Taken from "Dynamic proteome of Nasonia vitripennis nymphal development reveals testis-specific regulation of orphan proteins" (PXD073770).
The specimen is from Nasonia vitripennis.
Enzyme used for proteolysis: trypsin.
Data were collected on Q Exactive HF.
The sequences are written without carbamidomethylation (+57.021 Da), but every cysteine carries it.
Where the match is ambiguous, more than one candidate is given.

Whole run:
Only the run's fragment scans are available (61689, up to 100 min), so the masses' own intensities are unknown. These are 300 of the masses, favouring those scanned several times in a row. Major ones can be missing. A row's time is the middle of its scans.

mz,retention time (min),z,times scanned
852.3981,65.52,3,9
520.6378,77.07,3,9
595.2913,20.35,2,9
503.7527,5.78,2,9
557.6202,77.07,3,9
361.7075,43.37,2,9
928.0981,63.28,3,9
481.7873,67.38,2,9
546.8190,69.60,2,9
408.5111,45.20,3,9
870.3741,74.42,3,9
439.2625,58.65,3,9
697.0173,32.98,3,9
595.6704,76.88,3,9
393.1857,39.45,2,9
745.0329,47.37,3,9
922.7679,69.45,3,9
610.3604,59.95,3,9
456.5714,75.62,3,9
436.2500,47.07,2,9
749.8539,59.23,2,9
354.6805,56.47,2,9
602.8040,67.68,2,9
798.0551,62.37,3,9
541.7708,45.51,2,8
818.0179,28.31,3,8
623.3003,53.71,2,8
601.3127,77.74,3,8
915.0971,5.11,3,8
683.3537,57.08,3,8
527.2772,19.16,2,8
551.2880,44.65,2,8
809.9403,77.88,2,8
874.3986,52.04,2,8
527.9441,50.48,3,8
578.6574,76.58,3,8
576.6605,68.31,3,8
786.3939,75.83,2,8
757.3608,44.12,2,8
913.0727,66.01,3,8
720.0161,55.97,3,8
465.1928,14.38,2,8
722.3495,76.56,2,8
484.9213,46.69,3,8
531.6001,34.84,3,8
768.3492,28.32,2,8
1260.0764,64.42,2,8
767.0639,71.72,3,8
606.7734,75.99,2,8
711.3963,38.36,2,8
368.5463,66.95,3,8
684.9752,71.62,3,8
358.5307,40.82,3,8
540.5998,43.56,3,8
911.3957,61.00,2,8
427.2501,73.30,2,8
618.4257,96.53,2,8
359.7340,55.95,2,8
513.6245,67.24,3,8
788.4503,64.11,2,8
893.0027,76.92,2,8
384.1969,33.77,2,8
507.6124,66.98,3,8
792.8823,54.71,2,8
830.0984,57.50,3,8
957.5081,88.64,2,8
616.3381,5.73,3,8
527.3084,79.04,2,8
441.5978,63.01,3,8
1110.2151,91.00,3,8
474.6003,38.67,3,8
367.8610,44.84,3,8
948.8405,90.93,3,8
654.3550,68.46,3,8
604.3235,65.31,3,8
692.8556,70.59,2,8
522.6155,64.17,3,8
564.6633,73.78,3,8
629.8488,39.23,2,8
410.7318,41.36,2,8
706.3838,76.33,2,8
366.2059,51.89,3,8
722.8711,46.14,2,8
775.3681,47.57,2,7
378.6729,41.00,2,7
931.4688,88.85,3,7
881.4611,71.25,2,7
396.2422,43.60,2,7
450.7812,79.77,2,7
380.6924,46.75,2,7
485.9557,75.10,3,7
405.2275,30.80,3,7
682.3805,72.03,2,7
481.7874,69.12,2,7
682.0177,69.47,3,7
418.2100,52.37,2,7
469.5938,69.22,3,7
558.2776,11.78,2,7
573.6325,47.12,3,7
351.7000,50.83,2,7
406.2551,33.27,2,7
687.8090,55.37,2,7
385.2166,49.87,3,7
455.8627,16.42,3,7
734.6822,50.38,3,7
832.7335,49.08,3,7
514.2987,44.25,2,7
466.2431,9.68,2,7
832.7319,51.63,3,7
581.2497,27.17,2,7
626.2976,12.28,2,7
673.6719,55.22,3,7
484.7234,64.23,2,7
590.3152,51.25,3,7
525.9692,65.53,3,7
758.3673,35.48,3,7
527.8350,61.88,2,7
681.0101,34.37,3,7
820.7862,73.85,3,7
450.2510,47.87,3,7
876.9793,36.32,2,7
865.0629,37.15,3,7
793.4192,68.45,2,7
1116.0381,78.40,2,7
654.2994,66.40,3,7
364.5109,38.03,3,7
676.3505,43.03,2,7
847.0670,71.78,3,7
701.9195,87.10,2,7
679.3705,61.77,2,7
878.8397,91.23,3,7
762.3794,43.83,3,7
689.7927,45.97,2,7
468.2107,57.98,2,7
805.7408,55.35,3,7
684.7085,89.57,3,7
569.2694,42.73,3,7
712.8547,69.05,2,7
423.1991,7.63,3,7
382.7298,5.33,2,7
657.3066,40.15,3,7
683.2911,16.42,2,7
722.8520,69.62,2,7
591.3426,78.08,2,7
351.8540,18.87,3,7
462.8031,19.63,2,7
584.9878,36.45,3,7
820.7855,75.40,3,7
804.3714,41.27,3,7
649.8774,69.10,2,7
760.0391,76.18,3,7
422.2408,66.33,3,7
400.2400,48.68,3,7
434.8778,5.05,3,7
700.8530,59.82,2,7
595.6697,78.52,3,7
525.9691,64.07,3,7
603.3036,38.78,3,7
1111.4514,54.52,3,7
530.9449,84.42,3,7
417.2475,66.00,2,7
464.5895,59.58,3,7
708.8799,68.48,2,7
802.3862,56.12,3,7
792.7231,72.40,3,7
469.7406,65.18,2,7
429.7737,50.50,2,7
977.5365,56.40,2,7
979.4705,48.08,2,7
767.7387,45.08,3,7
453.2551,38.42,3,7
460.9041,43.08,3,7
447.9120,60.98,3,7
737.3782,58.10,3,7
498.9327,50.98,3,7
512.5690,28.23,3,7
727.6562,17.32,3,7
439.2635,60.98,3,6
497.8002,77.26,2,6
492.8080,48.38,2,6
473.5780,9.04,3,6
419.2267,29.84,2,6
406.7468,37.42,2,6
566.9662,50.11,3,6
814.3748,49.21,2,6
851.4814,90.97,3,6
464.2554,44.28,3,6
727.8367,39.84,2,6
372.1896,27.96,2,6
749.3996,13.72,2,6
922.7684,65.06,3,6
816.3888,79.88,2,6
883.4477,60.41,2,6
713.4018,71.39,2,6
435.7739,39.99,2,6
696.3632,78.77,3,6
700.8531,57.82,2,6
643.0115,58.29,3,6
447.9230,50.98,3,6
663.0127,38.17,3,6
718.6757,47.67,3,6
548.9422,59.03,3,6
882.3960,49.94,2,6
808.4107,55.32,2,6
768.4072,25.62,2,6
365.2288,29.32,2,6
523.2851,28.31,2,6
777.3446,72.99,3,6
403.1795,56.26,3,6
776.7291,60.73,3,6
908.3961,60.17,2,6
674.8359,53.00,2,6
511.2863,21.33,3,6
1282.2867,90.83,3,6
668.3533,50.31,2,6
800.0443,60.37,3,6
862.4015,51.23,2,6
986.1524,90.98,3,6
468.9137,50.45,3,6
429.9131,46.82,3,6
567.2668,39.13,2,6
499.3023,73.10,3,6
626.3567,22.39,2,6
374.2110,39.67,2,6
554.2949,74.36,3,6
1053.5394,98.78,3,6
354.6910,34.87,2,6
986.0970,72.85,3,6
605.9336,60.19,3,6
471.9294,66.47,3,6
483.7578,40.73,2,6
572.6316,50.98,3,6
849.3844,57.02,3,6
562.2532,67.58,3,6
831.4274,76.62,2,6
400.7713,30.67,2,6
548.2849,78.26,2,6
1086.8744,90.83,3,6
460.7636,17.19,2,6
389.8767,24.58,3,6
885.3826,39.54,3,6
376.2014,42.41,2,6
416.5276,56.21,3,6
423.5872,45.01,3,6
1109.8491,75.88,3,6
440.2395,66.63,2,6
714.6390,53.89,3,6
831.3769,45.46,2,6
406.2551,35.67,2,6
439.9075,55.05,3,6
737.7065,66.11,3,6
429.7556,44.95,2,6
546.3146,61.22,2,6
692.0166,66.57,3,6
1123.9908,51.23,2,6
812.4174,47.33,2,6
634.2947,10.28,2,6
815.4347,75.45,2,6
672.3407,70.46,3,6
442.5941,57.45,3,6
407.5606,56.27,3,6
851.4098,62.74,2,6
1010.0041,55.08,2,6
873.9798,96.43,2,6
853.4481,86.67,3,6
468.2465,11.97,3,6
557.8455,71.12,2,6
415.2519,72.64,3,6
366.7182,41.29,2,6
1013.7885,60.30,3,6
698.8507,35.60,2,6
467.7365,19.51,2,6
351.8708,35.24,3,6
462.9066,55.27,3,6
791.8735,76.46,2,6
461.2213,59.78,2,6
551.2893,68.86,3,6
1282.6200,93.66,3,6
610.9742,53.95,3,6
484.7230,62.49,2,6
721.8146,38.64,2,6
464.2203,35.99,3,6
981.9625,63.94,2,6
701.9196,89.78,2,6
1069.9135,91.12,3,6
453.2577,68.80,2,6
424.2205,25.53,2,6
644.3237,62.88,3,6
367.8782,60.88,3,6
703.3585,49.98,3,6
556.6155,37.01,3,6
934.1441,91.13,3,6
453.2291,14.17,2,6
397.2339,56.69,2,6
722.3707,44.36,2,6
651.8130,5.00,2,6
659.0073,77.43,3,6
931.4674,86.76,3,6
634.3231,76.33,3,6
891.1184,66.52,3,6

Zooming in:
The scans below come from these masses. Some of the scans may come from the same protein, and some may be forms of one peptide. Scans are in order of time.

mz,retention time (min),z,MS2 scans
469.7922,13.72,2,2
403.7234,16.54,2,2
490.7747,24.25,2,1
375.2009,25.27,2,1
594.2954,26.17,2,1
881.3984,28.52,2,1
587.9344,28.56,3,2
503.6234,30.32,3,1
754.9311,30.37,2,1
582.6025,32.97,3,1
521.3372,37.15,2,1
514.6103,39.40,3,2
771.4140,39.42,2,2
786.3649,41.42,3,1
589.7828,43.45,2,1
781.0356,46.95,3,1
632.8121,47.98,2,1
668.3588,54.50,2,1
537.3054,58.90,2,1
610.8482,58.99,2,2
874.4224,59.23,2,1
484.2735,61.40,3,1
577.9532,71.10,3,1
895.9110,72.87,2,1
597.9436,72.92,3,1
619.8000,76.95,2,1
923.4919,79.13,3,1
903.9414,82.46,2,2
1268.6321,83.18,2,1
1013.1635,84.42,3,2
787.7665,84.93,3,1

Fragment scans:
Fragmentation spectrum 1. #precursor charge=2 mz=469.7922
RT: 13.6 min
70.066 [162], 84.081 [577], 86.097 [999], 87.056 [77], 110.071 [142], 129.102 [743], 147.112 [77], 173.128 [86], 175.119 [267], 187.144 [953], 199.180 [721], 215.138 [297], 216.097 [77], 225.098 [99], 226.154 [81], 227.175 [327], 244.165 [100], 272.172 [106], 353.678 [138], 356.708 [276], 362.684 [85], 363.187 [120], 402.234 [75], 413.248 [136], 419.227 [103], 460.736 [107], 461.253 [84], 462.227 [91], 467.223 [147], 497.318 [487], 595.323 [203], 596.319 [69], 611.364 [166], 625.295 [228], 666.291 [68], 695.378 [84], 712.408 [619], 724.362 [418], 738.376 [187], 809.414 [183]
Call: IITNPKPR - almost certain, 99%
Matched peaks: 86.10 is imm(L/I) | 187.14 is int IT-CO | 199.18 is a2 | 712.41 is y6 | 84.08 is imm(K-NH3) | 497.32 is y4 | 227.18 is b2 | 215.14 is int IT | 356.71 is y6 2+ | 175.12 is y1 | 611.36 is y5 | 70.07 is imm(P) | 413.25 is y7 2+ | 272.17 is y2 | 695.38 is y6-NH3 | 226.15 is int PK | 216.10 is int TN | 87.06 is imm(N)
Probably mixed in: KAIYEASR/2 at m/z 469.26, with 462.23 is y4 | 625.30 is y5 | 738.38 is y6 | 809.41 is y7

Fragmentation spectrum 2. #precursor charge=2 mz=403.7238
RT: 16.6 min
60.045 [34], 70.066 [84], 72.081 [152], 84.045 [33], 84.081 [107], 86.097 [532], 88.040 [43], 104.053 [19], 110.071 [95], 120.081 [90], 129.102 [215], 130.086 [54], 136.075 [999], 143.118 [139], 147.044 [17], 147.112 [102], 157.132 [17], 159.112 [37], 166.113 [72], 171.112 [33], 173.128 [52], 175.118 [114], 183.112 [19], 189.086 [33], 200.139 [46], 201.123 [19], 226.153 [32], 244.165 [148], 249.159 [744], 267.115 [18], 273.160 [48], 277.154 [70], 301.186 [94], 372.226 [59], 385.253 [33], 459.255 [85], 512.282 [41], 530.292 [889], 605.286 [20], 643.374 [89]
Call: YIASAGPK - almost certain, 99%
Matched peaks: 136.08 is imm(Y) | 530.29 is y6 | 249.16 is a2 | 86.10 is imm(L/I) | 129.10 is y1-H2O | 244.17 is y2 | 84.08 is imm(K-NH3) | 147.11 is y1 | 301.19 is y3 | 643.37 is y7 | 459.26 is y5 | 70.07 is imm(P) | 277.15 is b2 | 372.23 is y4 | 130.09 is y1-NH3 | 512.28 is y6-H2O | 60.05 is imm(S) | 226.15 is y2-H2O

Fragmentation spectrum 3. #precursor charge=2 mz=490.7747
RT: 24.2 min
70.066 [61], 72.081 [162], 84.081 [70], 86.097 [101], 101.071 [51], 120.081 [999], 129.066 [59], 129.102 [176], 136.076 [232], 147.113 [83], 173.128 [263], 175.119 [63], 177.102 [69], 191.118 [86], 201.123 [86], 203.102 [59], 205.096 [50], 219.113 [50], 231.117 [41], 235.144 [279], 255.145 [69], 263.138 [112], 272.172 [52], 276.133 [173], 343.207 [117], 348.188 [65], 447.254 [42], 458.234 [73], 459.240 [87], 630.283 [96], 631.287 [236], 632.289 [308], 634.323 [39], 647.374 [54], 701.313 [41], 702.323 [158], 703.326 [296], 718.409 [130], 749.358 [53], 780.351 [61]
Call: VYATVVNSK - almost certain, 99%
Matched peaks: 235.14 is a2 | 136.08 is imm(Y) | 129.10 is y1-H2O | 72.08 is imm(V) | 718.41 is y7 | 263.14 is b2 | 147.11 is y1 | 84.08 is imm(K-NH3) | 348.19 is y3 | 647.37 is y6 | 447.25 is y4

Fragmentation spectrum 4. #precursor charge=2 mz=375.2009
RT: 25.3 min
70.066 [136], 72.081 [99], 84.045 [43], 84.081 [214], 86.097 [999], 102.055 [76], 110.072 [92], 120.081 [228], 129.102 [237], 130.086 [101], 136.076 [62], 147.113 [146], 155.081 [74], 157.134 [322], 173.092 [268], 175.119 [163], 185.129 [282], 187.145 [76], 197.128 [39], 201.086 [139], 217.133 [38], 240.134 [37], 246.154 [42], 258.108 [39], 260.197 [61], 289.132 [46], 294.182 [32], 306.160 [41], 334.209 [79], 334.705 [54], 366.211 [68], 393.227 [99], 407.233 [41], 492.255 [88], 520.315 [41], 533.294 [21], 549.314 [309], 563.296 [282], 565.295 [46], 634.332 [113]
Call: AEGVFAR - almost certain, 98%
Matched peaks: 549.31 is y5 | 173.09 is a2 | 120.08 is imm(F) | 175.12 is y1 | 201.09 is b2 | 72.08 is imm(V) | 393.23 is y3 | 102.06 is imm(E) | 84.05 is imm(E-H2O) | 246.15 is y2 | 258.11 is b3

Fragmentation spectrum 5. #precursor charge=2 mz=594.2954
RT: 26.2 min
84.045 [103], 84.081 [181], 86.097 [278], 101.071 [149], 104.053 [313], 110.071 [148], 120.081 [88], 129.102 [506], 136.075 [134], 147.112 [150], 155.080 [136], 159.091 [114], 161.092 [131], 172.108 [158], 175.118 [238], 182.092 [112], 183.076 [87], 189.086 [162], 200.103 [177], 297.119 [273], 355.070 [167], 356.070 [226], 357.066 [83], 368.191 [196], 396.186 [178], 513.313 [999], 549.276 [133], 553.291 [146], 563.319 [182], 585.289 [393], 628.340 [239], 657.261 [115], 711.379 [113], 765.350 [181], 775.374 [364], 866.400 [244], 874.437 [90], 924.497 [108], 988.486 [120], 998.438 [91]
Call: QANVM[Oxidation]DPQLR - almost certain, 99%
Matched peaks: 513.31 is y4 | 585.29 is precursor-H2O 2+ | 775.37 is y6 | 104.05 is imm(M) | 86.10 is imm(L/I) | 297.12 is b3-NH3 | 628.34 is y5 | 175.12 is y1 | 396.19 is b4-NH3 | 200.10 is b2 | 172.11 is a2 | 101.07 is a1 | 988.49 is y8 | 657.26 is b6-H2O | 711.38 is y6-CH4SO | 182.09 is b2-H2O | 84.05 is imm(Q-NH3) | 874.44 is y7 | 183.08 is b2-NH3

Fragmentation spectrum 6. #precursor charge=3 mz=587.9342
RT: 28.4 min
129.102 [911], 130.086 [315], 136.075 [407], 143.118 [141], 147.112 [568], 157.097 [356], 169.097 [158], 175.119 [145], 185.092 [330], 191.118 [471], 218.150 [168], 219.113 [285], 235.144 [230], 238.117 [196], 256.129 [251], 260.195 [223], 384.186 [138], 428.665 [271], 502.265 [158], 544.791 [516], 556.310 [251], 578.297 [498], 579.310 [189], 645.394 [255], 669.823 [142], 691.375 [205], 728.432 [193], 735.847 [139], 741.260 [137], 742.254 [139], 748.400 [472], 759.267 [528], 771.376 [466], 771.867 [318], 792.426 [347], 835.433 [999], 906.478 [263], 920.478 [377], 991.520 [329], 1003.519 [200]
Call: SNM[Oxidation]GHSEPASGLCSIAK - almost certain, 99%
Matched peaks: 835.43 is y8 | 129.10 is y1-H2O | 147.11 is y1 | 759.27 is b7 | 578.30 is y5 | 748.40 is y7 | 771.87 is y15-H2O 2+ | 130.09 is y1-NH3 | 428.67 is b8 2+ | 906.48 is y9 | 691.38 is y6 | 1003.52 is y10 | 218.15 is y2 | 169.10 is int PA | 502.27 is y10 2+ | 669.82 is y13-H2O 2+ | 742.25 is b7-NH3 | 741.26 is b7-H2O
Probably mixed in: SPAQM[Oxidation]GNTLLK/2 at m/z 588.31, with 185.09 is b2 | 256.13 is b3 | 260.20 is y2 | 384.19 is b4 | 645.39 is y6 | 792.43 is y7 | 920.48 is y8 | 991.52 is y9

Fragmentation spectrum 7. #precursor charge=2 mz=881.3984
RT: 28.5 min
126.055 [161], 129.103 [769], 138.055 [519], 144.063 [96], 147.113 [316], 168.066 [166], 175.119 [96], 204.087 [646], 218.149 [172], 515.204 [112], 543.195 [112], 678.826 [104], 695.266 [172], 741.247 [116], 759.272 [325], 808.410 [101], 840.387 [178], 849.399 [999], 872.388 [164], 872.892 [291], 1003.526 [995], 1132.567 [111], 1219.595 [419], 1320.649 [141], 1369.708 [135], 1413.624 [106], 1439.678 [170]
Same neutral mass as scan 6, in a different charge state and at about the same time. Recurring here: scan 6's b7, y1, y2 and y10.
Call: SNM[Oxidation]GHSEPASGLCSIAK - highly likely, 90%
Matched peaks: 849.40 is precursor-CH4SO 2+ | 1003.53 is y10 | 129.10 is y1-H2O | 1219.60 is y12 | 759.27 is b7 | 147.11 is y1 | 872.89 is precursor-NH3 2+ | 218.15 is y2 | 872.39 is precursor-H2O 2+ | 515.20 is a5 | 543.20 is b5 | 1132.57 is y11 | 678.83 is y13 2+

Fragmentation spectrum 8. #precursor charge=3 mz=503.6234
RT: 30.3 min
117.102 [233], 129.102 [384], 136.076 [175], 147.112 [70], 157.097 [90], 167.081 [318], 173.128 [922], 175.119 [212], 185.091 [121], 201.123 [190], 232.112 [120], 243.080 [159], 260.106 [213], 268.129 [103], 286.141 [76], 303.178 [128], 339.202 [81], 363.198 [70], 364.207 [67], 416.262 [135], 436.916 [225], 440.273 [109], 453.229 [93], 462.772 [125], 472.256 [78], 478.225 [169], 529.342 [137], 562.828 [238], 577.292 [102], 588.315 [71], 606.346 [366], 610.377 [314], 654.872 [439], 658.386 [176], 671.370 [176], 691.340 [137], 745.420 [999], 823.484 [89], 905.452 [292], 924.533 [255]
Call: SLPSTVTNVGLHKR - almost certain, 99%
Matched peaks: 173.13 is a2 | 654.87 is y12 2+ | 606.35 is y11 2+ | 610.38 is y5 | 924.53 is y8 | 562.83 is y10 2+ | 436.92 is y12 3+ | 175.12 is y1 | 201.12 is b2 | 462.77 is y8 2+ | 440.27 is y3 | 268.13 is int PST-H2O | 823.48 is y7 | 286.14 is int PST
Probably mixed in: VCSELIQR/2 at m/z 502.76, with 260.11 is b2 | 303.18 is y2 | 416.26 is y3 | 529.34 is y4 | 658.39 is y5 | 745.42 is y6 | 905.45 is y7

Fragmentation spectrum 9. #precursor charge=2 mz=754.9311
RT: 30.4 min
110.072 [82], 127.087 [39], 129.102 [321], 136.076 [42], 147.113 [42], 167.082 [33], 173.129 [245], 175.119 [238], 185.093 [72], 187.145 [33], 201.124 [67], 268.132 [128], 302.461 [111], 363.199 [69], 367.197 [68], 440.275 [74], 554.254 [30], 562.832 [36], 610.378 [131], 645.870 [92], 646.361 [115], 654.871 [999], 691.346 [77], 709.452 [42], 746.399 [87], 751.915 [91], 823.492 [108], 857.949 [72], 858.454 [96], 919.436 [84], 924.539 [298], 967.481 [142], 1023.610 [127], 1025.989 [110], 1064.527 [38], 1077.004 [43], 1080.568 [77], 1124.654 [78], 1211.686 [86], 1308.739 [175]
Same neutral mass as scan 8, at another charge and at about the same time. Shared peaks include that scan's b2, y1, y3, y5, y7, y8, y10 2+ and y12 2+.
Call: SLPSTVTNVGLHKR - almost certain, 99%
Matched peaks: 654.87 is y12 2+ | 924.54 is y8 | 173.13 is a2 | 175.12 is y1 | 1308.74 is y12 | 610.38 is y5 | 1023.61 is y9 | 646.36 is y12-NH3 2+ | 823.49 is y7 | 645.87 is y12-H2O 2+ | 1211.69 is y11 | 110.07 is imm(H) | 1124.65 is y10 | 440.28 is y3 | 185.09 is int PS | 367.20 is b4-H2O | 201.12 is b2 | 709.45 is y6 | 562.83 is y10 2+ | 167.08 is int PS-H2O

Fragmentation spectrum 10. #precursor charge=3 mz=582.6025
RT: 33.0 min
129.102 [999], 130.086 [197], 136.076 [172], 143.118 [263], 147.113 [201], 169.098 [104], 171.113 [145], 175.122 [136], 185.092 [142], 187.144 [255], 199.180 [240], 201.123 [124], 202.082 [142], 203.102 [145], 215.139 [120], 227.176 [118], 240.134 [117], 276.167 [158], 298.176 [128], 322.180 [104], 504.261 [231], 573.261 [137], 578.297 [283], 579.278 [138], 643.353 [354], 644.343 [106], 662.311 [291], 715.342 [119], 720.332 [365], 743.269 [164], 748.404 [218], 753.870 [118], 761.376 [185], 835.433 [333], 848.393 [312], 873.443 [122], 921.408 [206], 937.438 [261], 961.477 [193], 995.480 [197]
Compared with scan 6, the neutral mass is about 16.00 Da lighter. Shared peaks include scan 6's y1, y5, y7 and y8.
Call: SNMGHSEPASGLCSIAK - highly likely, 90%
Matched peaks: 129.10 is y1-H2O | 835.43 is y8 | 578.30 is y5 | 748.40 is y7 | 147.11 is y1 | 130.09 is y1-NH3 | 202.08 is b2 | 201.12 is y2-NH3

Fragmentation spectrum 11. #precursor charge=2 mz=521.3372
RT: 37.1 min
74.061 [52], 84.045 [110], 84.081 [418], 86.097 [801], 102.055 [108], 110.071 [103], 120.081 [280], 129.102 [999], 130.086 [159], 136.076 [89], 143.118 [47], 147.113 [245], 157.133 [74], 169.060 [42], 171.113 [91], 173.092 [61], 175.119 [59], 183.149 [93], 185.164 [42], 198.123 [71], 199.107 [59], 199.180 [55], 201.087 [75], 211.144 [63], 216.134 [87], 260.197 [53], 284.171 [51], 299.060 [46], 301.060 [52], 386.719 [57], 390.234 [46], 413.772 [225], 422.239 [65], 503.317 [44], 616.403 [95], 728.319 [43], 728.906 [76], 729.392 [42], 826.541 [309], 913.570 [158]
Call: KSPLLLGSVK - almost certain, 99%
Matched peaks: 129.10 is y1-H2O | 86.10 is imm(L/I) | 84.08 is imm(K-NH3) | 826.54 is y8 | 147.11 is y1 | 413.77 is y8 2+ | 130.09 is y1-NH3 | 913.57 is y9 | 616.40 is y6 | 183.15 is int PL-CO | 171.11 is int LG | 216.13 is b2 | 198.12 is b2-H2O | 211.14 is int PL | 199.11 is b2-NH3 | 143.12 is int LG-CO | 390.23 is y4 | 503.32 is y5

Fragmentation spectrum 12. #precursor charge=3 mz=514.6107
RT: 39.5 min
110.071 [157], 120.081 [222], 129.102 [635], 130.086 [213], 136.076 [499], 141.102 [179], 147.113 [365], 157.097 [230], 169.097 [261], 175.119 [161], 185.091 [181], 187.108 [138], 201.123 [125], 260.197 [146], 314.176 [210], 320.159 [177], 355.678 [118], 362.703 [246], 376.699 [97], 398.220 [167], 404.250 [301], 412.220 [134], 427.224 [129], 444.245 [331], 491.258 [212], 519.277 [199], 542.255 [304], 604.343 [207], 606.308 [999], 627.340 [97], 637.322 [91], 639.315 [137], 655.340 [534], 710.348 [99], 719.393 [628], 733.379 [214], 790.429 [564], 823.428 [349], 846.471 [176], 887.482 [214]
Call: SPNKDIPALSDGSIK - almost certain, 99%
Matched peaks: 606.31 is y6 | 129.10 is y1-H2O | 719.39 is y7 | 790.43 is y8 | 655.34 is b6 | 147.11 is y1 | 823.43 is b8 | 444.25 is y9 2+ | 542.26 is b5 | 404.25 is y4 | 169.10 is int PA | 157.10 is a2 | 887.48 is y9 | 130.09 is y1-NH3 | 519.28 is y5 | 185.09 is b2 | 141.10 is int PA-CO | 260.20 is y2 | 412.22 is b8 2+ | 201.12 is int LS | 376.70 is b7 2+

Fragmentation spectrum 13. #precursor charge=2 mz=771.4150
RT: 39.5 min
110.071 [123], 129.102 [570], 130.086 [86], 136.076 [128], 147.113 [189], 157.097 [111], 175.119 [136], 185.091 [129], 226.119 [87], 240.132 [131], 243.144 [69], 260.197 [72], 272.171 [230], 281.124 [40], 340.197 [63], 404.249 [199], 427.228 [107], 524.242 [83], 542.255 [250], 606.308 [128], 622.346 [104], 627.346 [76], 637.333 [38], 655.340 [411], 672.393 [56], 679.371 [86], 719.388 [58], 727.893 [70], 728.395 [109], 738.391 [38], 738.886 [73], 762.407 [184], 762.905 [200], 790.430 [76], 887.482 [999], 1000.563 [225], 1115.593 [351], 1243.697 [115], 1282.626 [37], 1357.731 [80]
The same neutral mass as scan 12, at another charge and at about the same time. Recurring here: that scan's b6, y1, y2, y4, y6, y7, y8 and y9.
Call: SPNKDIPALSDGSIK - almost certain, 99%
Matched peaks: 887.48 is y9 | 129.10 is y1-H2O | 655.34 is b6 | 1115.59 is y11 | 542.26 is b5 | 1000.56 is y10 | 762.91 is precursor-NH3 2+ | 404.25 is y4 | 147.11 is y1 | 762.41 is precursor-H2O 2+ | 185.09 is b2 | 606.31 is y6 | 1243.70 is y12 | 157.10 is a2 | 728.40 is y14 2+ 13C | 427.23 is b4 | 622.35 is y12 2+ | 679.37 is y13 2+ | 130.09 is y1-NH3 | 524.24 is b5-H2O | 1357.73 is y13 | 627.35 is a6 | 790.43 is y8 | 260.20 is y2 | 727.89 is y14 2+ | 243.14 is int NK | 340.20 is int PNK | 719.39 is y7 | 281.12 is b3-H2O | 637.33 is b6-H2O | 1282.63 is b13

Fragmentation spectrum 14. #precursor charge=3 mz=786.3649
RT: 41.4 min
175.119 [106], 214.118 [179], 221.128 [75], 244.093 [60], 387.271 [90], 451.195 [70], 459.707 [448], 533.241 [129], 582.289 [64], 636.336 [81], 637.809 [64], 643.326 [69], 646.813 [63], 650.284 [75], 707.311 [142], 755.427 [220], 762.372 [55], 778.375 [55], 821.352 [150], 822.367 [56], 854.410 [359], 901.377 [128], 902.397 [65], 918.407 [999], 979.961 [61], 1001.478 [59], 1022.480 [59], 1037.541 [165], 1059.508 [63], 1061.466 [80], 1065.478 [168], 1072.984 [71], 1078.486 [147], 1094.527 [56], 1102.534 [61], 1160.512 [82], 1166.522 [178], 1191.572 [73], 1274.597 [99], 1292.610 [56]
Call: VNTDGYKDQGITFPNGNM[Oxidation]QNK - almost certain, 99%
Matched peaks: 918.41 is y8 | 459.71 is y8 2+ | 854.41 is b16 2+ | 214.12 is b2 | 1166.52 is y10 | 1065.48 is y9 | 821.35 is y7 | 1078.49 is b10 | 707.31 is y6 | 533.24 is y9 2+ | 901.38 is y8-NH3 | 1274.60 is b12-H2O | 1061.47 is b10-NH3 | 650.28 is b6 | 1191.57 is b11 | 451.20 is y8-NH3 2+ | 637.81 is b12-H2O 2+ | 646.81 is b12 2+ | 244.09 is int DQ | 1001.48 is y9-CH4SO | 1292.61 is b12 | 778.38 is b7

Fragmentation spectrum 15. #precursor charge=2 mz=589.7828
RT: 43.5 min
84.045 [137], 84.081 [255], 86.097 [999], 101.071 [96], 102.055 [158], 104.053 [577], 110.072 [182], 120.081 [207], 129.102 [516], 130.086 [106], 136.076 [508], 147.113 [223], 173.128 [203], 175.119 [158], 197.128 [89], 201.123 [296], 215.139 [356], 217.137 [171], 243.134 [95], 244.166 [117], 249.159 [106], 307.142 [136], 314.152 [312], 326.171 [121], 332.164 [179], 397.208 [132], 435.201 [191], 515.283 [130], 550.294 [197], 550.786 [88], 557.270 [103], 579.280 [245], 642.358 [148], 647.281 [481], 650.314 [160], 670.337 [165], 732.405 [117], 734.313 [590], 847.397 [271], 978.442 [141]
Call: LSMLSPDGACK - almost certain, 99%
Matched peaks: 86.10 is imm(L/I) | 734.31 is y7 | 104.05 is imm(M) | 129.10 is y1-H2O | 647.28 is y6 | 314.15 is b3-H2O | 201.12 is b2 | 847.40 is y8 | 84.08 is imm(K-NH3) | 147.11 is y1 | 173.13 is a2 | 435.20 is y4 | 332.16 is b3 | 978.44 is y9 | 307.14 is y2 | 130.09 is y1-NH3

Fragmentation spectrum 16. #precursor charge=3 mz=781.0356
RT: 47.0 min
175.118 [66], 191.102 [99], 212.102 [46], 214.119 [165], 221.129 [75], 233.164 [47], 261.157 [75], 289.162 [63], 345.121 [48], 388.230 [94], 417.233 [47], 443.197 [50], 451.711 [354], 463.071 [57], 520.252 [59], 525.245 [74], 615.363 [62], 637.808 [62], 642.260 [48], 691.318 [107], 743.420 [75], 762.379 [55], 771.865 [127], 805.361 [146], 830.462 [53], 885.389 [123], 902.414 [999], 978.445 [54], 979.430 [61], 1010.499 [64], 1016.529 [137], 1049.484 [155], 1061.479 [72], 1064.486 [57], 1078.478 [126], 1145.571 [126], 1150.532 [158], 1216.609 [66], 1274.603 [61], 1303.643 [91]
Against scan 14, this peptide measures about 15.99 Da lighter. The peaks in common include scan 14's b2 and b10. Moved by the same mass, divided by the ion's charge: that scan's y6 to 691.32, y7 to 805.36, y8 to 902.41, y8 2+ to 451.71, y9 to 1049.48.
Call: VNTDGYKDQGITFPNGNMQNK - highly likely, 90%
Matched peaks: 902.41 is y8 | 451.71 is y8 2+ | 214.12 is b2 | 1150.53 is y10 | 1049.48 is y9 | 805.36 is y7 | 1078.48 is b10 | 885.39 is y8-NH3 | 691.32 is y6 | 261.16 is y2 | 525.25 is y9 2+ | 637.81 is b12-H2O 2+ | 1274.60 is b12-H2O | 520.25 is y4 | 1064.49 is y19 2+ | 443.20 is y8-NH3 2+ | 212.10 is int PN

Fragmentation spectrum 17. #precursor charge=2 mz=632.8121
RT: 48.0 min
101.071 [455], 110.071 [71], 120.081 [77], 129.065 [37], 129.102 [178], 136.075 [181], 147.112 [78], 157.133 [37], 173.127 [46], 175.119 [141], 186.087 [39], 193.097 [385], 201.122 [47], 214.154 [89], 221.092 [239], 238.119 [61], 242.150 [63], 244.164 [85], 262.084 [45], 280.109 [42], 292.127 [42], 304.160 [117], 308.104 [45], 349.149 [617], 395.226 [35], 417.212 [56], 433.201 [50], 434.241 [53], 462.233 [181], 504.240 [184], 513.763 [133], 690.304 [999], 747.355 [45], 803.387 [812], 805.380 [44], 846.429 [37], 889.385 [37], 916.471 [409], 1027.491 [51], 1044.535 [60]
Call: GYQILGEAEER - almost certain, 99%
Matched peaks: 690.30 is y6 | 803.39 is y7 | 349.15 is b3 | 101.07 is imm(Q) | 916.47 is y8 | 193.10 is a2 | 221.09 is b2 | 504.24 is y4 | 136.08 is imm(Y) | 462.23 is b4 | 175.12 is y1 | 513.76 is y9-H2O 2+ | 304.16 is y2 | 214.15 is int QI-CO | 242.15 is int QI | 1044.54 is y9 | 434.24 is a4 | 433.20 is y3 | 292.13 is int YQ

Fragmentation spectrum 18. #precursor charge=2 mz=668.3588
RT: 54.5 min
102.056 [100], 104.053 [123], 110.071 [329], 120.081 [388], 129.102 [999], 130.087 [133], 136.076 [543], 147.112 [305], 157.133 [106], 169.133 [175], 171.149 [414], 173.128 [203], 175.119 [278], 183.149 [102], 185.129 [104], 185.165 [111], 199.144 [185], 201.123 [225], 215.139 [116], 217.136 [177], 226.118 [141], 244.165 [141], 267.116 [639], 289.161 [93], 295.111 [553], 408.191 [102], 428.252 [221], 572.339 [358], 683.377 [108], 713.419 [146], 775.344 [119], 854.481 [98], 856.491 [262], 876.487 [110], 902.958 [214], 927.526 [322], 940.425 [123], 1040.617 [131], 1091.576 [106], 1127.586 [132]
Call: MYIAGVQPQLSK picked at isotope +1 - highly likely, 85%
Matched peaks: 129.10 is y1-H2O | 267.12 is a2 | 295.11 is b2 | 136.08 is imm(Y) | 572.34 is y5 | 927.53 is y9 | 147.11 is y1 | 856.49 is y8 | 130.09 is y1-NH3 | 1040.62 is y10 | 104.05 is imm(M) | 683.38 is y6-NH3 | 408.19 is b3

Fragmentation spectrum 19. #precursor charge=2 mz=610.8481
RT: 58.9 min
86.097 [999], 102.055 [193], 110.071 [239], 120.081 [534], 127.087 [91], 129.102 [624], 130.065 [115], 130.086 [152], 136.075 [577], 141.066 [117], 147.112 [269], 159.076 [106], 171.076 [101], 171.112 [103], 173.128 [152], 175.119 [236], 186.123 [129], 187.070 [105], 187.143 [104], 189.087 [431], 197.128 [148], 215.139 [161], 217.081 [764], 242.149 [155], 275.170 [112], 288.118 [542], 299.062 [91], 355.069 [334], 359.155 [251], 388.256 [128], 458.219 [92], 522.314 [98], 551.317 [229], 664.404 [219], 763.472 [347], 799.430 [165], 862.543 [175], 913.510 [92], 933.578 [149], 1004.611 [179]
Call: SEAAVVIYLQK - almost certain, 99%
Matched peaks: 86.10 is imm(L/I) | 217.08 is b2 | 129.10 is y1-H2O | 136.08 is imm(Y) | 288.12 is b3 | 189.09 is a2 | 763.47 is y6 | 147.11 is y1 | 359.16 is b4 | 551.32 is y4 | 664.40 is y5 | 102.06 is imm(E) | 1004.61 is y9 | 862.54 is y7 | 242.15 is int LQ | 130.09 is y1-NH3 | 933.58 is y8 | 388.26 is y3 | 275.17 is y2 | 171.11 is int AV | 458.22 is b5

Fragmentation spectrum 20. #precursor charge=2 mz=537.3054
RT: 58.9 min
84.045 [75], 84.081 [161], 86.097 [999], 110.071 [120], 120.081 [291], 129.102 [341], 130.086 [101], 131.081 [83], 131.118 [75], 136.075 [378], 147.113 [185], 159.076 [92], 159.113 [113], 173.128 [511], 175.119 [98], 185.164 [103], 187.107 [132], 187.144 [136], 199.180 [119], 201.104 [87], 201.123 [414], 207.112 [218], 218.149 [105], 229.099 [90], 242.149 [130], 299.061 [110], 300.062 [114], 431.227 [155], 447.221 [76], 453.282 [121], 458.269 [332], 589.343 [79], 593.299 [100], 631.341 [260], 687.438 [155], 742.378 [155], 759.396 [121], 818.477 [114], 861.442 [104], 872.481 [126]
Call: GTPMINSLIK - highly likely, 90%
Matched peaks: 86.10 is imm(L/I) | 129.10 is y1-H2O | 458.27 is y8 2+ | 147.11 is y1 | 84.08 is imm(K-NH3) | 687.44 is y6 | 818.48 is y7 | 130.09 is y1-NH3 | 159.08 is b2 | 131.08 is a2
Probably mixed in: SLLQALNDAK/2 at m/z 536.80, with 201.12 is b2 | 218.15 is y2 | 447.22 is y4 | 631.34 is y6 | 759.40 is y7 | 872.48 is y8

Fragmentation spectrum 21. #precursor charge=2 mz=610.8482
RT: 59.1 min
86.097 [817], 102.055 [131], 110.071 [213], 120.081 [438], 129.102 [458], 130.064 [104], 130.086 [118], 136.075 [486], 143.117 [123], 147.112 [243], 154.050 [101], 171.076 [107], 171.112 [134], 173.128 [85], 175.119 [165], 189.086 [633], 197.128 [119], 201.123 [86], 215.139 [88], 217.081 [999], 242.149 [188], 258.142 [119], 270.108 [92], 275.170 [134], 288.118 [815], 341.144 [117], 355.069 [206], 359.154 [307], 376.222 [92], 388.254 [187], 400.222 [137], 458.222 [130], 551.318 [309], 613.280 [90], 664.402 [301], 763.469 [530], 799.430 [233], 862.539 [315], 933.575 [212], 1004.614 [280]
Same precursor as scan 19 and at about the same time. The peaks in common include scan 19's y2, y3, y4, y5, y6, y7, y8 and y9.
Call: SEAAVVIYLQK - almost certain, 99%
Matched peaks: 217.08 is b2 | 86.10 is imm(L/I) | 288.12 is b3 | 189.09 is a2 | 763.47 is y6 | 136.08 is imm(Y) | 129.10 is y1-H2O | 862.54 is y7 | 551.32 is y4 | 359.15 is b4 | 664.40 is y5 | 1004.61 is y9 | 147.11 is y1 | 933.58 is y8 | 242.15 is int LQ | 388.25 is y3 | 275.17 is y2 | 171.11 is int AV | 102.06 is imm(E) | 458.22 is b5 | 143.12 is int AV-CO | 258.14 is y2-NH3 | 130.09 is y1-NH3 | 341.14 is b4-H2O | 270.11 is b3-H2O | 376.22 is int VIY

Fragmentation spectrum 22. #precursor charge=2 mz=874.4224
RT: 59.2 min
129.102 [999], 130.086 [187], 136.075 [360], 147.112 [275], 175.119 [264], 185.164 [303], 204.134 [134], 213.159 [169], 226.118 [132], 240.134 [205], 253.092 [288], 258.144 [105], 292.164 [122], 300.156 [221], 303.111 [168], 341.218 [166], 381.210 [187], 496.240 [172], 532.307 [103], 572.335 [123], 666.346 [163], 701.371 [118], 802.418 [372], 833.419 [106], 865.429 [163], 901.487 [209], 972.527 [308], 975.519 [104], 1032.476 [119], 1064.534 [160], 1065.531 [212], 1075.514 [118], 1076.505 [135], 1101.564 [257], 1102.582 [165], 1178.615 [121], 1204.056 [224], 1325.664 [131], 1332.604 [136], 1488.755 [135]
Call: DHTNNM[Oxidation]NFLLTNIGK - highly likely, 90%
Matched peaks: 129.10 is y1-H2O | 253.09 is b2 | 147.11 is y1 | 130.09 is y1-NH3 | 865.43 is precursor-H2O 2+ | 204.13 is y2 | 532.31 is y5

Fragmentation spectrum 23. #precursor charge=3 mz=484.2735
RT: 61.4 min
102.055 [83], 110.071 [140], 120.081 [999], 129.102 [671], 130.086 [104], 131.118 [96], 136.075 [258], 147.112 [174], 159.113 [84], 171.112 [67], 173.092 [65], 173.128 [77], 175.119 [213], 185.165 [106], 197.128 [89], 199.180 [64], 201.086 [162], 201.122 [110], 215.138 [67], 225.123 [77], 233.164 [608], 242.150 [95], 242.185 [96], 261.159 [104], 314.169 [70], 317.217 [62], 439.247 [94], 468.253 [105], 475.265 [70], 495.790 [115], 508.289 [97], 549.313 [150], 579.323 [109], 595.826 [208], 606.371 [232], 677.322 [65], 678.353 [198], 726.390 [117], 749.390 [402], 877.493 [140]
Call: FIAELKAEGVFAR - almost certain, 99%
Matched peaks: 120.08 is imm(F) | 233.16 is a2 | 749.39 is y7 | 175.12 is y1 | 595.83 is y11 2+ | 678.35 is y6 | 201.09 is int AE | 549.31 is y5 | 877.49 is y8 | 495.79 is y9 2+ | 261.16 is b2 | 242.19 is int LK | 439.25 is y8 2+ | 102.06 is imm(E) | 475.27 is y4-NH3 | 314.17 is int IAE | 173.09 is int AE-CO

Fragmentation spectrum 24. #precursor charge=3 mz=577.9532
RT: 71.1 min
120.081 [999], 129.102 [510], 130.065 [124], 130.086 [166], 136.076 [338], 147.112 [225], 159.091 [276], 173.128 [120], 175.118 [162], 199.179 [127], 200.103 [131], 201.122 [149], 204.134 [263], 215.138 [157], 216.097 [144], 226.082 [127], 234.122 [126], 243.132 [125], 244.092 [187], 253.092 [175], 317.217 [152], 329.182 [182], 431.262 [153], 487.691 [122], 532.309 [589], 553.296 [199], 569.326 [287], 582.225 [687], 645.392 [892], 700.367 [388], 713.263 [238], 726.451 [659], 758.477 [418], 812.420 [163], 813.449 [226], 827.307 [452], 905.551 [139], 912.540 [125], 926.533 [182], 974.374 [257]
Compared with scan 22, the neutral mass is about 15.99 Da lighter. Recurring here: scan 22's b2, y1, y2 and y5.
Call: DHTNNMNFLLTNIGK - almost certain, 99%
Matched peaks: 120.08 is imm(F) | 645.39 is y6 | 582.23 is b5 | 532.31 is y5 | 129.10 is y1-H2O | 827.31 is b7 | 758.48 is y7 | 204.13 is y2 | 974.37 is b8 | 713.26 is b6 | 147.11 is y1 | 329.18 is int LTN | 253.09 is b2 | 130.09 is y1-NH3 | 215.14 is int LT | 431.26 is y4 | 317.22 is y3 | 216.10 is int TN | 905.55 is y8 | 226.08 is b4-NH3 2+ | 487.69 is b8 2+
Probably mixed in: QTLLFSATFK/2 at m/z 578.32, with 553.30 is y5 | 700.37 is y6 | 813.45 is y7 | 926.53 is y8

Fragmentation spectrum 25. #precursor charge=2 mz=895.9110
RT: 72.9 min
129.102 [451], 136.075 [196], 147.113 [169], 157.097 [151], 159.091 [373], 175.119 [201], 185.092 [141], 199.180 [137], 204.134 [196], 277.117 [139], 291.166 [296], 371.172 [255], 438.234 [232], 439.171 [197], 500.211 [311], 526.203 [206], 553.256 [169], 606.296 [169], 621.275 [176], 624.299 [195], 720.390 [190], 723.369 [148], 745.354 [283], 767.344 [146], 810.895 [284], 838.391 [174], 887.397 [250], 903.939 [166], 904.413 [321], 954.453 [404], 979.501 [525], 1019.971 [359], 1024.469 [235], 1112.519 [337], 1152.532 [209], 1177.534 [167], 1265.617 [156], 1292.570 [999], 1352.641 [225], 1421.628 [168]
Call: WDHSIQWDVADFSGK - almost certain, 99%
Matched peaks: 129.10 is y1-H2O | 159.09 is imm(W) | 291.17 is y3 | 745.35 is y13 2+ | 887.40 is precursor-NH3 2+ | 1024.47 is y9 | 438.23 is y4 | 1352.64 is y12 | 1152.53 is y10 | 526.20 is b4 | 439.17 is b3 | 204.13 is y2 | 624.30 is y6 | 621.28 is b5-H2O | 838.39 is y8 | 553.26 is y5 | 147.11 is y1 | 1265.62 is y11 | 723.37 is y7 | 767.34 is b6

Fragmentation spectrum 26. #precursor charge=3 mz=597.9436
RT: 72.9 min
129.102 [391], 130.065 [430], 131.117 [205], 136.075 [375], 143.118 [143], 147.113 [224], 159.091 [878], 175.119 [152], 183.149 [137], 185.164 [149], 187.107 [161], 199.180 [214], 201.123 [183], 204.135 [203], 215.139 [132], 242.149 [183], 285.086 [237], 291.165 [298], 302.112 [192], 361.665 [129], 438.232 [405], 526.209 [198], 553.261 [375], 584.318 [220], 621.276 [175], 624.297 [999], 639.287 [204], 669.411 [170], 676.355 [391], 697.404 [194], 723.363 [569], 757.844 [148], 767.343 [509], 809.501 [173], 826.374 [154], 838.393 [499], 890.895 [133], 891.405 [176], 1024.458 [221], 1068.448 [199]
Call: WDHSIQWDVADFSGK picked at isotope +1 - almost certain, 99%
Matched peaks: 624.30 is y6 | 159.09 is imm(W) | 723.36 is y7 | 767.34 is b6 | 838.39 is y8 | 438.23 is y4 | 129.10 is y1-H2O | 553.26 is y5 | 291.17 is y3 | 147.11 is y1 | 1024.46 is y9 | 639.29 is b5 | 204.14 is y2 | 1068.45 is b8 | 526.21 is b4 | 302.11 is b2 | 201.12 is int SI | 242.15 is int IQ | 621.28 is b5-H2O | 187.11 is y2-NH3

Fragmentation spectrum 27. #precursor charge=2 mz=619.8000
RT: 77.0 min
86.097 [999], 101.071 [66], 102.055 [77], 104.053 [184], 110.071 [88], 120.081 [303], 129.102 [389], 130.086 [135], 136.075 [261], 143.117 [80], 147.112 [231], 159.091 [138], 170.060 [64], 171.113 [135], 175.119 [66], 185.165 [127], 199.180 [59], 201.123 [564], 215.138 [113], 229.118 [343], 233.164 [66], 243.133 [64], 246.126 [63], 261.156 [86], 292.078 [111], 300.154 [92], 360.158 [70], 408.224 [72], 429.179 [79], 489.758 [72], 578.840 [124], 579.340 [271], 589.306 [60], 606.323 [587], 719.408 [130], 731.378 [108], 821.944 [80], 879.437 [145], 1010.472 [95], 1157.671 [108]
Call: DLMCIPTFNK - almost certain, 99%
Matched peaks: 86.10 is imm(L/I) | 606.32 is y5 | 201.12 is a2 | 129.10 is y1-H2O | 229.12 is b2 | 120.08 is imm(F) | 147.11 is y1 | 104.05 is imm(M) | 879.44 is y7 | 130.09 is y1-NH3 | 719.41 is y6 | 292.08 is int MC | 1010.47 is y8 | 261.16 is y2 | 408.22 is y3 | 360.16 is b3

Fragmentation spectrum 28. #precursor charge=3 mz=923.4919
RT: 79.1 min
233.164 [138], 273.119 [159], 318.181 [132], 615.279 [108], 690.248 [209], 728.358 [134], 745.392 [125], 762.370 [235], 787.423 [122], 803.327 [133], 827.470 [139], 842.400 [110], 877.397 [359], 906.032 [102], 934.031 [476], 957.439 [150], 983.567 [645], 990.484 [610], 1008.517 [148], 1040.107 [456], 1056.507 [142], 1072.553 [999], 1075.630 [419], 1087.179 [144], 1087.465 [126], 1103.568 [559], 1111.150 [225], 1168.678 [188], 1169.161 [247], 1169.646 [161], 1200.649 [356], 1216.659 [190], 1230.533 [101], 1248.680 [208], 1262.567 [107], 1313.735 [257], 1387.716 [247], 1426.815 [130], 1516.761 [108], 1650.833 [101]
Call: SGQCDAAIVGGVNLLLKPTSSLQFHR - almost certain, 99%
Matched peaks: 1072.55 is y9 | 983.57 is y18 2+ | 934.03 is y17 2+ | 1040.11 is y19 2+ | 1075.63 is y20 2+ | 1200.65 is y10 | 1313.74 is y11 | 1111.15 is y21 2+ | 690.25 is b7 | 1248.68 is y23 2+ | 273.12 is b3 | 827.47 is y14 2+ | 803.33 is b8 | 1426.82 is y12 | 787.42 is y6

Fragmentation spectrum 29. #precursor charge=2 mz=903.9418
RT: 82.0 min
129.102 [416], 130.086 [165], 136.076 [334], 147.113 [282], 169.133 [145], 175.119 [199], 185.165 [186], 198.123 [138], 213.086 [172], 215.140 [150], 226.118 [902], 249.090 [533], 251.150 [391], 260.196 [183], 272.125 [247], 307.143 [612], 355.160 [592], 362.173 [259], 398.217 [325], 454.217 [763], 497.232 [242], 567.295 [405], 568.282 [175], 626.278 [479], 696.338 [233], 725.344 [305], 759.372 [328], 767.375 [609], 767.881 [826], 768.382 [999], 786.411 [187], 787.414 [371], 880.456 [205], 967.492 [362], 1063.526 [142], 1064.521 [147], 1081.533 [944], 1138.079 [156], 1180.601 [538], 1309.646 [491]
Call: VGDPQEVNSIAELFCK picked at isotope +1 - almost certain, 99%
Matched peaks: 768.38 is y13 2+ 13C | 1081.53 is y9 | 226.12 is int PQ | 767.88 is y13 2+ | 307.14 is y2 | 767.38 is y6 | 355.16 is int PQE | 1180.60 is y10 | 1309.65 is y11 | 626.28 is b6 | 129.10 is a2 | 567.30 is y4 | 967.49 is y8 | 759.37 is y13-NH3 2+ | 725.34 is b7 | 147.11 is y1 | 272.13 is b3 | 497.23 is b5 | 696.34 is y5 | 880.46 is y7 | 213.09 is int DP | 130.09 is y1-NH3 | 1064.52 is y9-H2O 13C | 1063.53 is y9-H2O | 198.12 is int PQ-CO

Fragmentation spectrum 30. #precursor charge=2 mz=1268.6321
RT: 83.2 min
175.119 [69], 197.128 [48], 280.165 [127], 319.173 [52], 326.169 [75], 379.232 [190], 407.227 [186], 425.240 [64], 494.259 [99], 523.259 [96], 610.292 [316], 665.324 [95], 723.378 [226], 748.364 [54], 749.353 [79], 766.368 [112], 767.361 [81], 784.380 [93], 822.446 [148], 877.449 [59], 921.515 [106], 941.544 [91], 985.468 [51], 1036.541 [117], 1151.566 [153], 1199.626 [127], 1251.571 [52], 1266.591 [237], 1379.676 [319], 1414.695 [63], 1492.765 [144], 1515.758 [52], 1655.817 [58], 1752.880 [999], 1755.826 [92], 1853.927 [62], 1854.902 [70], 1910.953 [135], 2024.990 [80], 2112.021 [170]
Call: EPVVSNGTPYIIDDDVVISGFSGR - almost certain, 99%
Matched peaks: 1752.88 is y16 | 1379.68 is y13 | 610.29 is y6 | 1266.59 is y12 | 723.38 is y7 | 407.23 is b4-H2O | 2112.02 is y20 | 1151.57 is y11 | 822.45 is y8 | 1492.77 is y14 | 1910.95 is y18 | 1036.54 is y10 | 766.37 is b8-H2O | 921.52 is y9 | 494.26 is b5-H2O | 523.26 is y5 | 665.32 is b7-H2O | 784.38 is b8 | 767.36 is b8-NH3 | 2024.99 is y19 | 326.17 is b3 | 175.12 is y1 | 425.24 is b4 | 1853.93 is y17 | 1655.82 is y15 | 319.17 is y3 | 197.13 is int PV

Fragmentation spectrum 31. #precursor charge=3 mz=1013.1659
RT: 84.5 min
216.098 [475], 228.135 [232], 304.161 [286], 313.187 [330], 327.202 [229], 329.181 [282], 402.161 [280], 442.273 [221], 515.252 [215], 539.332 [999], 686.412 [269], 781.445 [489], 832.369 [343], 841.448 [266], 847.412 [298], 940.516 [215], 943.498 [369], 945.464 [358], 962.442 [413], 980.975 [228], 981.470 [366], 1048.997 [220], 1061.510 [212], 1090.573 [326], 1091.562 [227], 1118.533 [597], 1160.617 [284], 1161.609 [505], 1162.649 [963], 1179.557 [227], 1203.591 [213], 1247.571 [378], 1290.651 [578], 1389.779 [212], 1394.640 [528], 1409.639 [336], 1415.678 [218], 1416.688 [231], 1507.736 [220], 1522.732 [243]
Call: LPESSNIEEFKQQLFEGVDLVTDDER - highly likely, 90%
Matched peaks: 1118.53 is y10 | 1394.64 is y12 | 962.44 is y8 | 1247.57 is y11 | 847.41 is y7 | 304.16 is y2 | 402.16 is y3-NH3 | 1507.74 is y13 | 1061.51 is y9

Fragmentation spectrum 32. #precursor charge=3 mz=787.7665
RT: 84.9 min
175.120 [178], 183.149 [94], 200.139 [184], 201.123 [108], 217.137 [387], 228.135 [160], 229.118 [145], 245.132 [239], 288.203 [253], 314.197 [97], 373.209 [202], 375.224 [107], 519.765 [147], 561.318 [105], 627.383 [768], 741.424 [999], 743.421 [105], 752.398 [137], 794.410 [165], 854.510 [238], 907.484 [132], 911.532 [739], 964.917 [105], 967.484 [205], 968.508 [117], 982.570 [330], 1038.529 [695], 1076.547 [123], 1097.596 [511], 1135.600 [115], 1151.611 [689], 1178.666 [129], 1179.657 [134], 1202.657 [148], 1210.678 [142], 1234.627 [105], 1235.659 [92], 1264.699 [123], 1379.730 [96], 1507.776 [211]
Call: MLLELTHEAIIDAGINPLEIR - almost certain, 99%
Matched peaks: 741.42 is y6 | 627.38 is y5 | 911.53 is y8 | 1038.53 is b9 | 1151.61 is b10 | 1097.60 is y10 | 217.14 is a2 | 982.57 is y9 | 288.20 is y2 | 245.13 is b2 | 854.51 is y7 | 1507.78 is b14 | 967.48 is b8 | 200.14 is int IN-CO | 175.12 is y1 | 228.14 is int IN | 519.77 is b9 2+ | 229.12 is int ID | 1210.68 is y11 | 907.48 is b17-H2O 2+ | 1264.70 is b11 | 201.12 is int ID-CO | 314.20 is y5 2+ | 1379.73 is b12

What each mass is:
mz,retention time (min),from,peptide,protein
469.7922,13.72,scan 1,IITNPKPR,Fatty acid synthase (A0A7M7GC03)
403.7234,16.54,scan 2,YIASAGPK,Fatty acid synthase (A0A7M7GC03)
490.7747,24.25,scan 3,VYATVVNSK,Fatty acid synthase (A0A7M7GC03)
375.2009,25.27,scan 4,AEGVFAR,Fatty acid synthase (A0A7M7GC03)
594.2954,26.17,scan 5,QANVM[Oxidation]DPQLR,Fatty acid synthase (A0A7M7GC03)
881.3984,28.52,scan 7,SNM[Oxidation]GHSEPASGLCSIAK,Fatty acid synthase (A0A7M7GC03)
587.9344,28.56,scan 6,SNM[Oxidation]GHSEPASGLCSIAK,Fatty acid synthase (A0A7M7GC03)
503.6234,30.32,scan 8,SLPSTVTNVGLHKR,Fatty acid synthase (A0A7M7GC03)
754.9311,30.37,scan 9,SLPSTVTNVGLHKR,Fatty acid synthase (A0A7M7GC03)
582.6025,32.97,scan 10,SNMGHSEPASGLCSIAK,Fatty acid synthase (A0A7M7GC03)
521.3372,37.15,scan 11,KSPLLLGSVK,Fatty acid synthase (A0A7M7GC03)
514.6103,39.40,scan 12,SPNKDIPALSDGSIK,Fatty acid synthase (A0A7M7GC03)
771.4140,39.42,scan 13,SPNKDIPALSDGSIK,Fatty acid synthase (A0A7M7GC03)
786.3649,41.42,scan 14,VNTDGYKDQGITFPNGNM[Oxidation]QNK,Fatty acid synthase (A0A7M7GC03)
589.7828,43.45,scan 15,LSMLSPDGACK,Fatty acid synthase (A0A7M7GC03)
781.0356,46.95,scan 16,VNTDGYKDQGITFPNGNMQNK,Fatty acid synthase (A0A7M7GC03)
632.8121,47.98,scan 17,GYQILGEAEER,Fatty acid synthase (A0A7M7GC03)
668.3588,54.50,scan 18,MYIAGVQPQLSK picked at isotope +1,Fatty acid synthase (A0A7M7GC03)
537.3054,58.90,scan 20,GTPMINSLIK,Fatty acid synthase (A0A7M7GC03)
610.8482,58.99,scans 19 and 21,SEAAVVIYLQK,Fatty acid synthase (A0A7M7GC03)
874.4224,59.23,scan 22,DHTNNM[Oxidation]NFLLTNIGK,Fatty acid synthase (A0A7M7GC03)
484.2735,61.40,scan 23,FIAELKAEGVFAR,Fatty acid synthase (A0A7M7GC03)
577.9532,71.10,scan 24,DHTNNMNFLLTNIGK,Fatty acid synthase (A0A7M7GC03)
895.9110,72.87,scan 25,WDHSIQWDVADFSGK,Fatty acid synthase (A0A7M7GC03)
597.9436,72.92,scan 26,WDHSIQWDVADFSGK picked at isotope +1,Fatty acid synthase (A0A7M7GC03)
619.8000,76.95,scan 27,DLMCIPTFNK,Fatty acid synthase (A0A7M7GC03)
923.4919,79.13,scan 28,SGQCDAAIVGGVNLLLKPTSSLQFHR,Fatty acid synthase (A0A7M7GC03)
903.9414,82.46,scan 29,VGDPQEVNSIAELFCK picked at isotope +1,Fatty acid synthase (A0A7M7GC03)
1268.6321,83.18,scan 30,EPVVSNGTPYIIDDDVVISGFSGR,Fatty acid synthase (A0A7M7GC03)
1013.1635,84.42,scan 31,LPESSNIEEFKQQLFEGVDLVTDDER,Fatty acid synthase (A0A7M7GC03)
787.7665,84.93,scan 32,MLLELTHEAIIDAGINPLEIR,Fatty acid synthase (A0A7M7GC03)

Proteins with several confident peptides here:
- Scans 1, 2, 3, 4, 5, 6, 7, 8, 9, 10, 11, 12, 13, 14, 15, 16, 17, 18, 19, 20, 21, 22, 23, 24, 25, 26, 27, 28, 29, 30, 31 and 32: 24 peptides of Fatty acid synthase (100121447, A0A7M7GC03). These scans cover residues 15-64, 97-127, 203-239, 251-261, 268-297, 325-340, 343-369, 387-401, 495-505, 534-543, 686-698, 711-718, 726-733, 799-839 and 851-875 of its 2398 residues.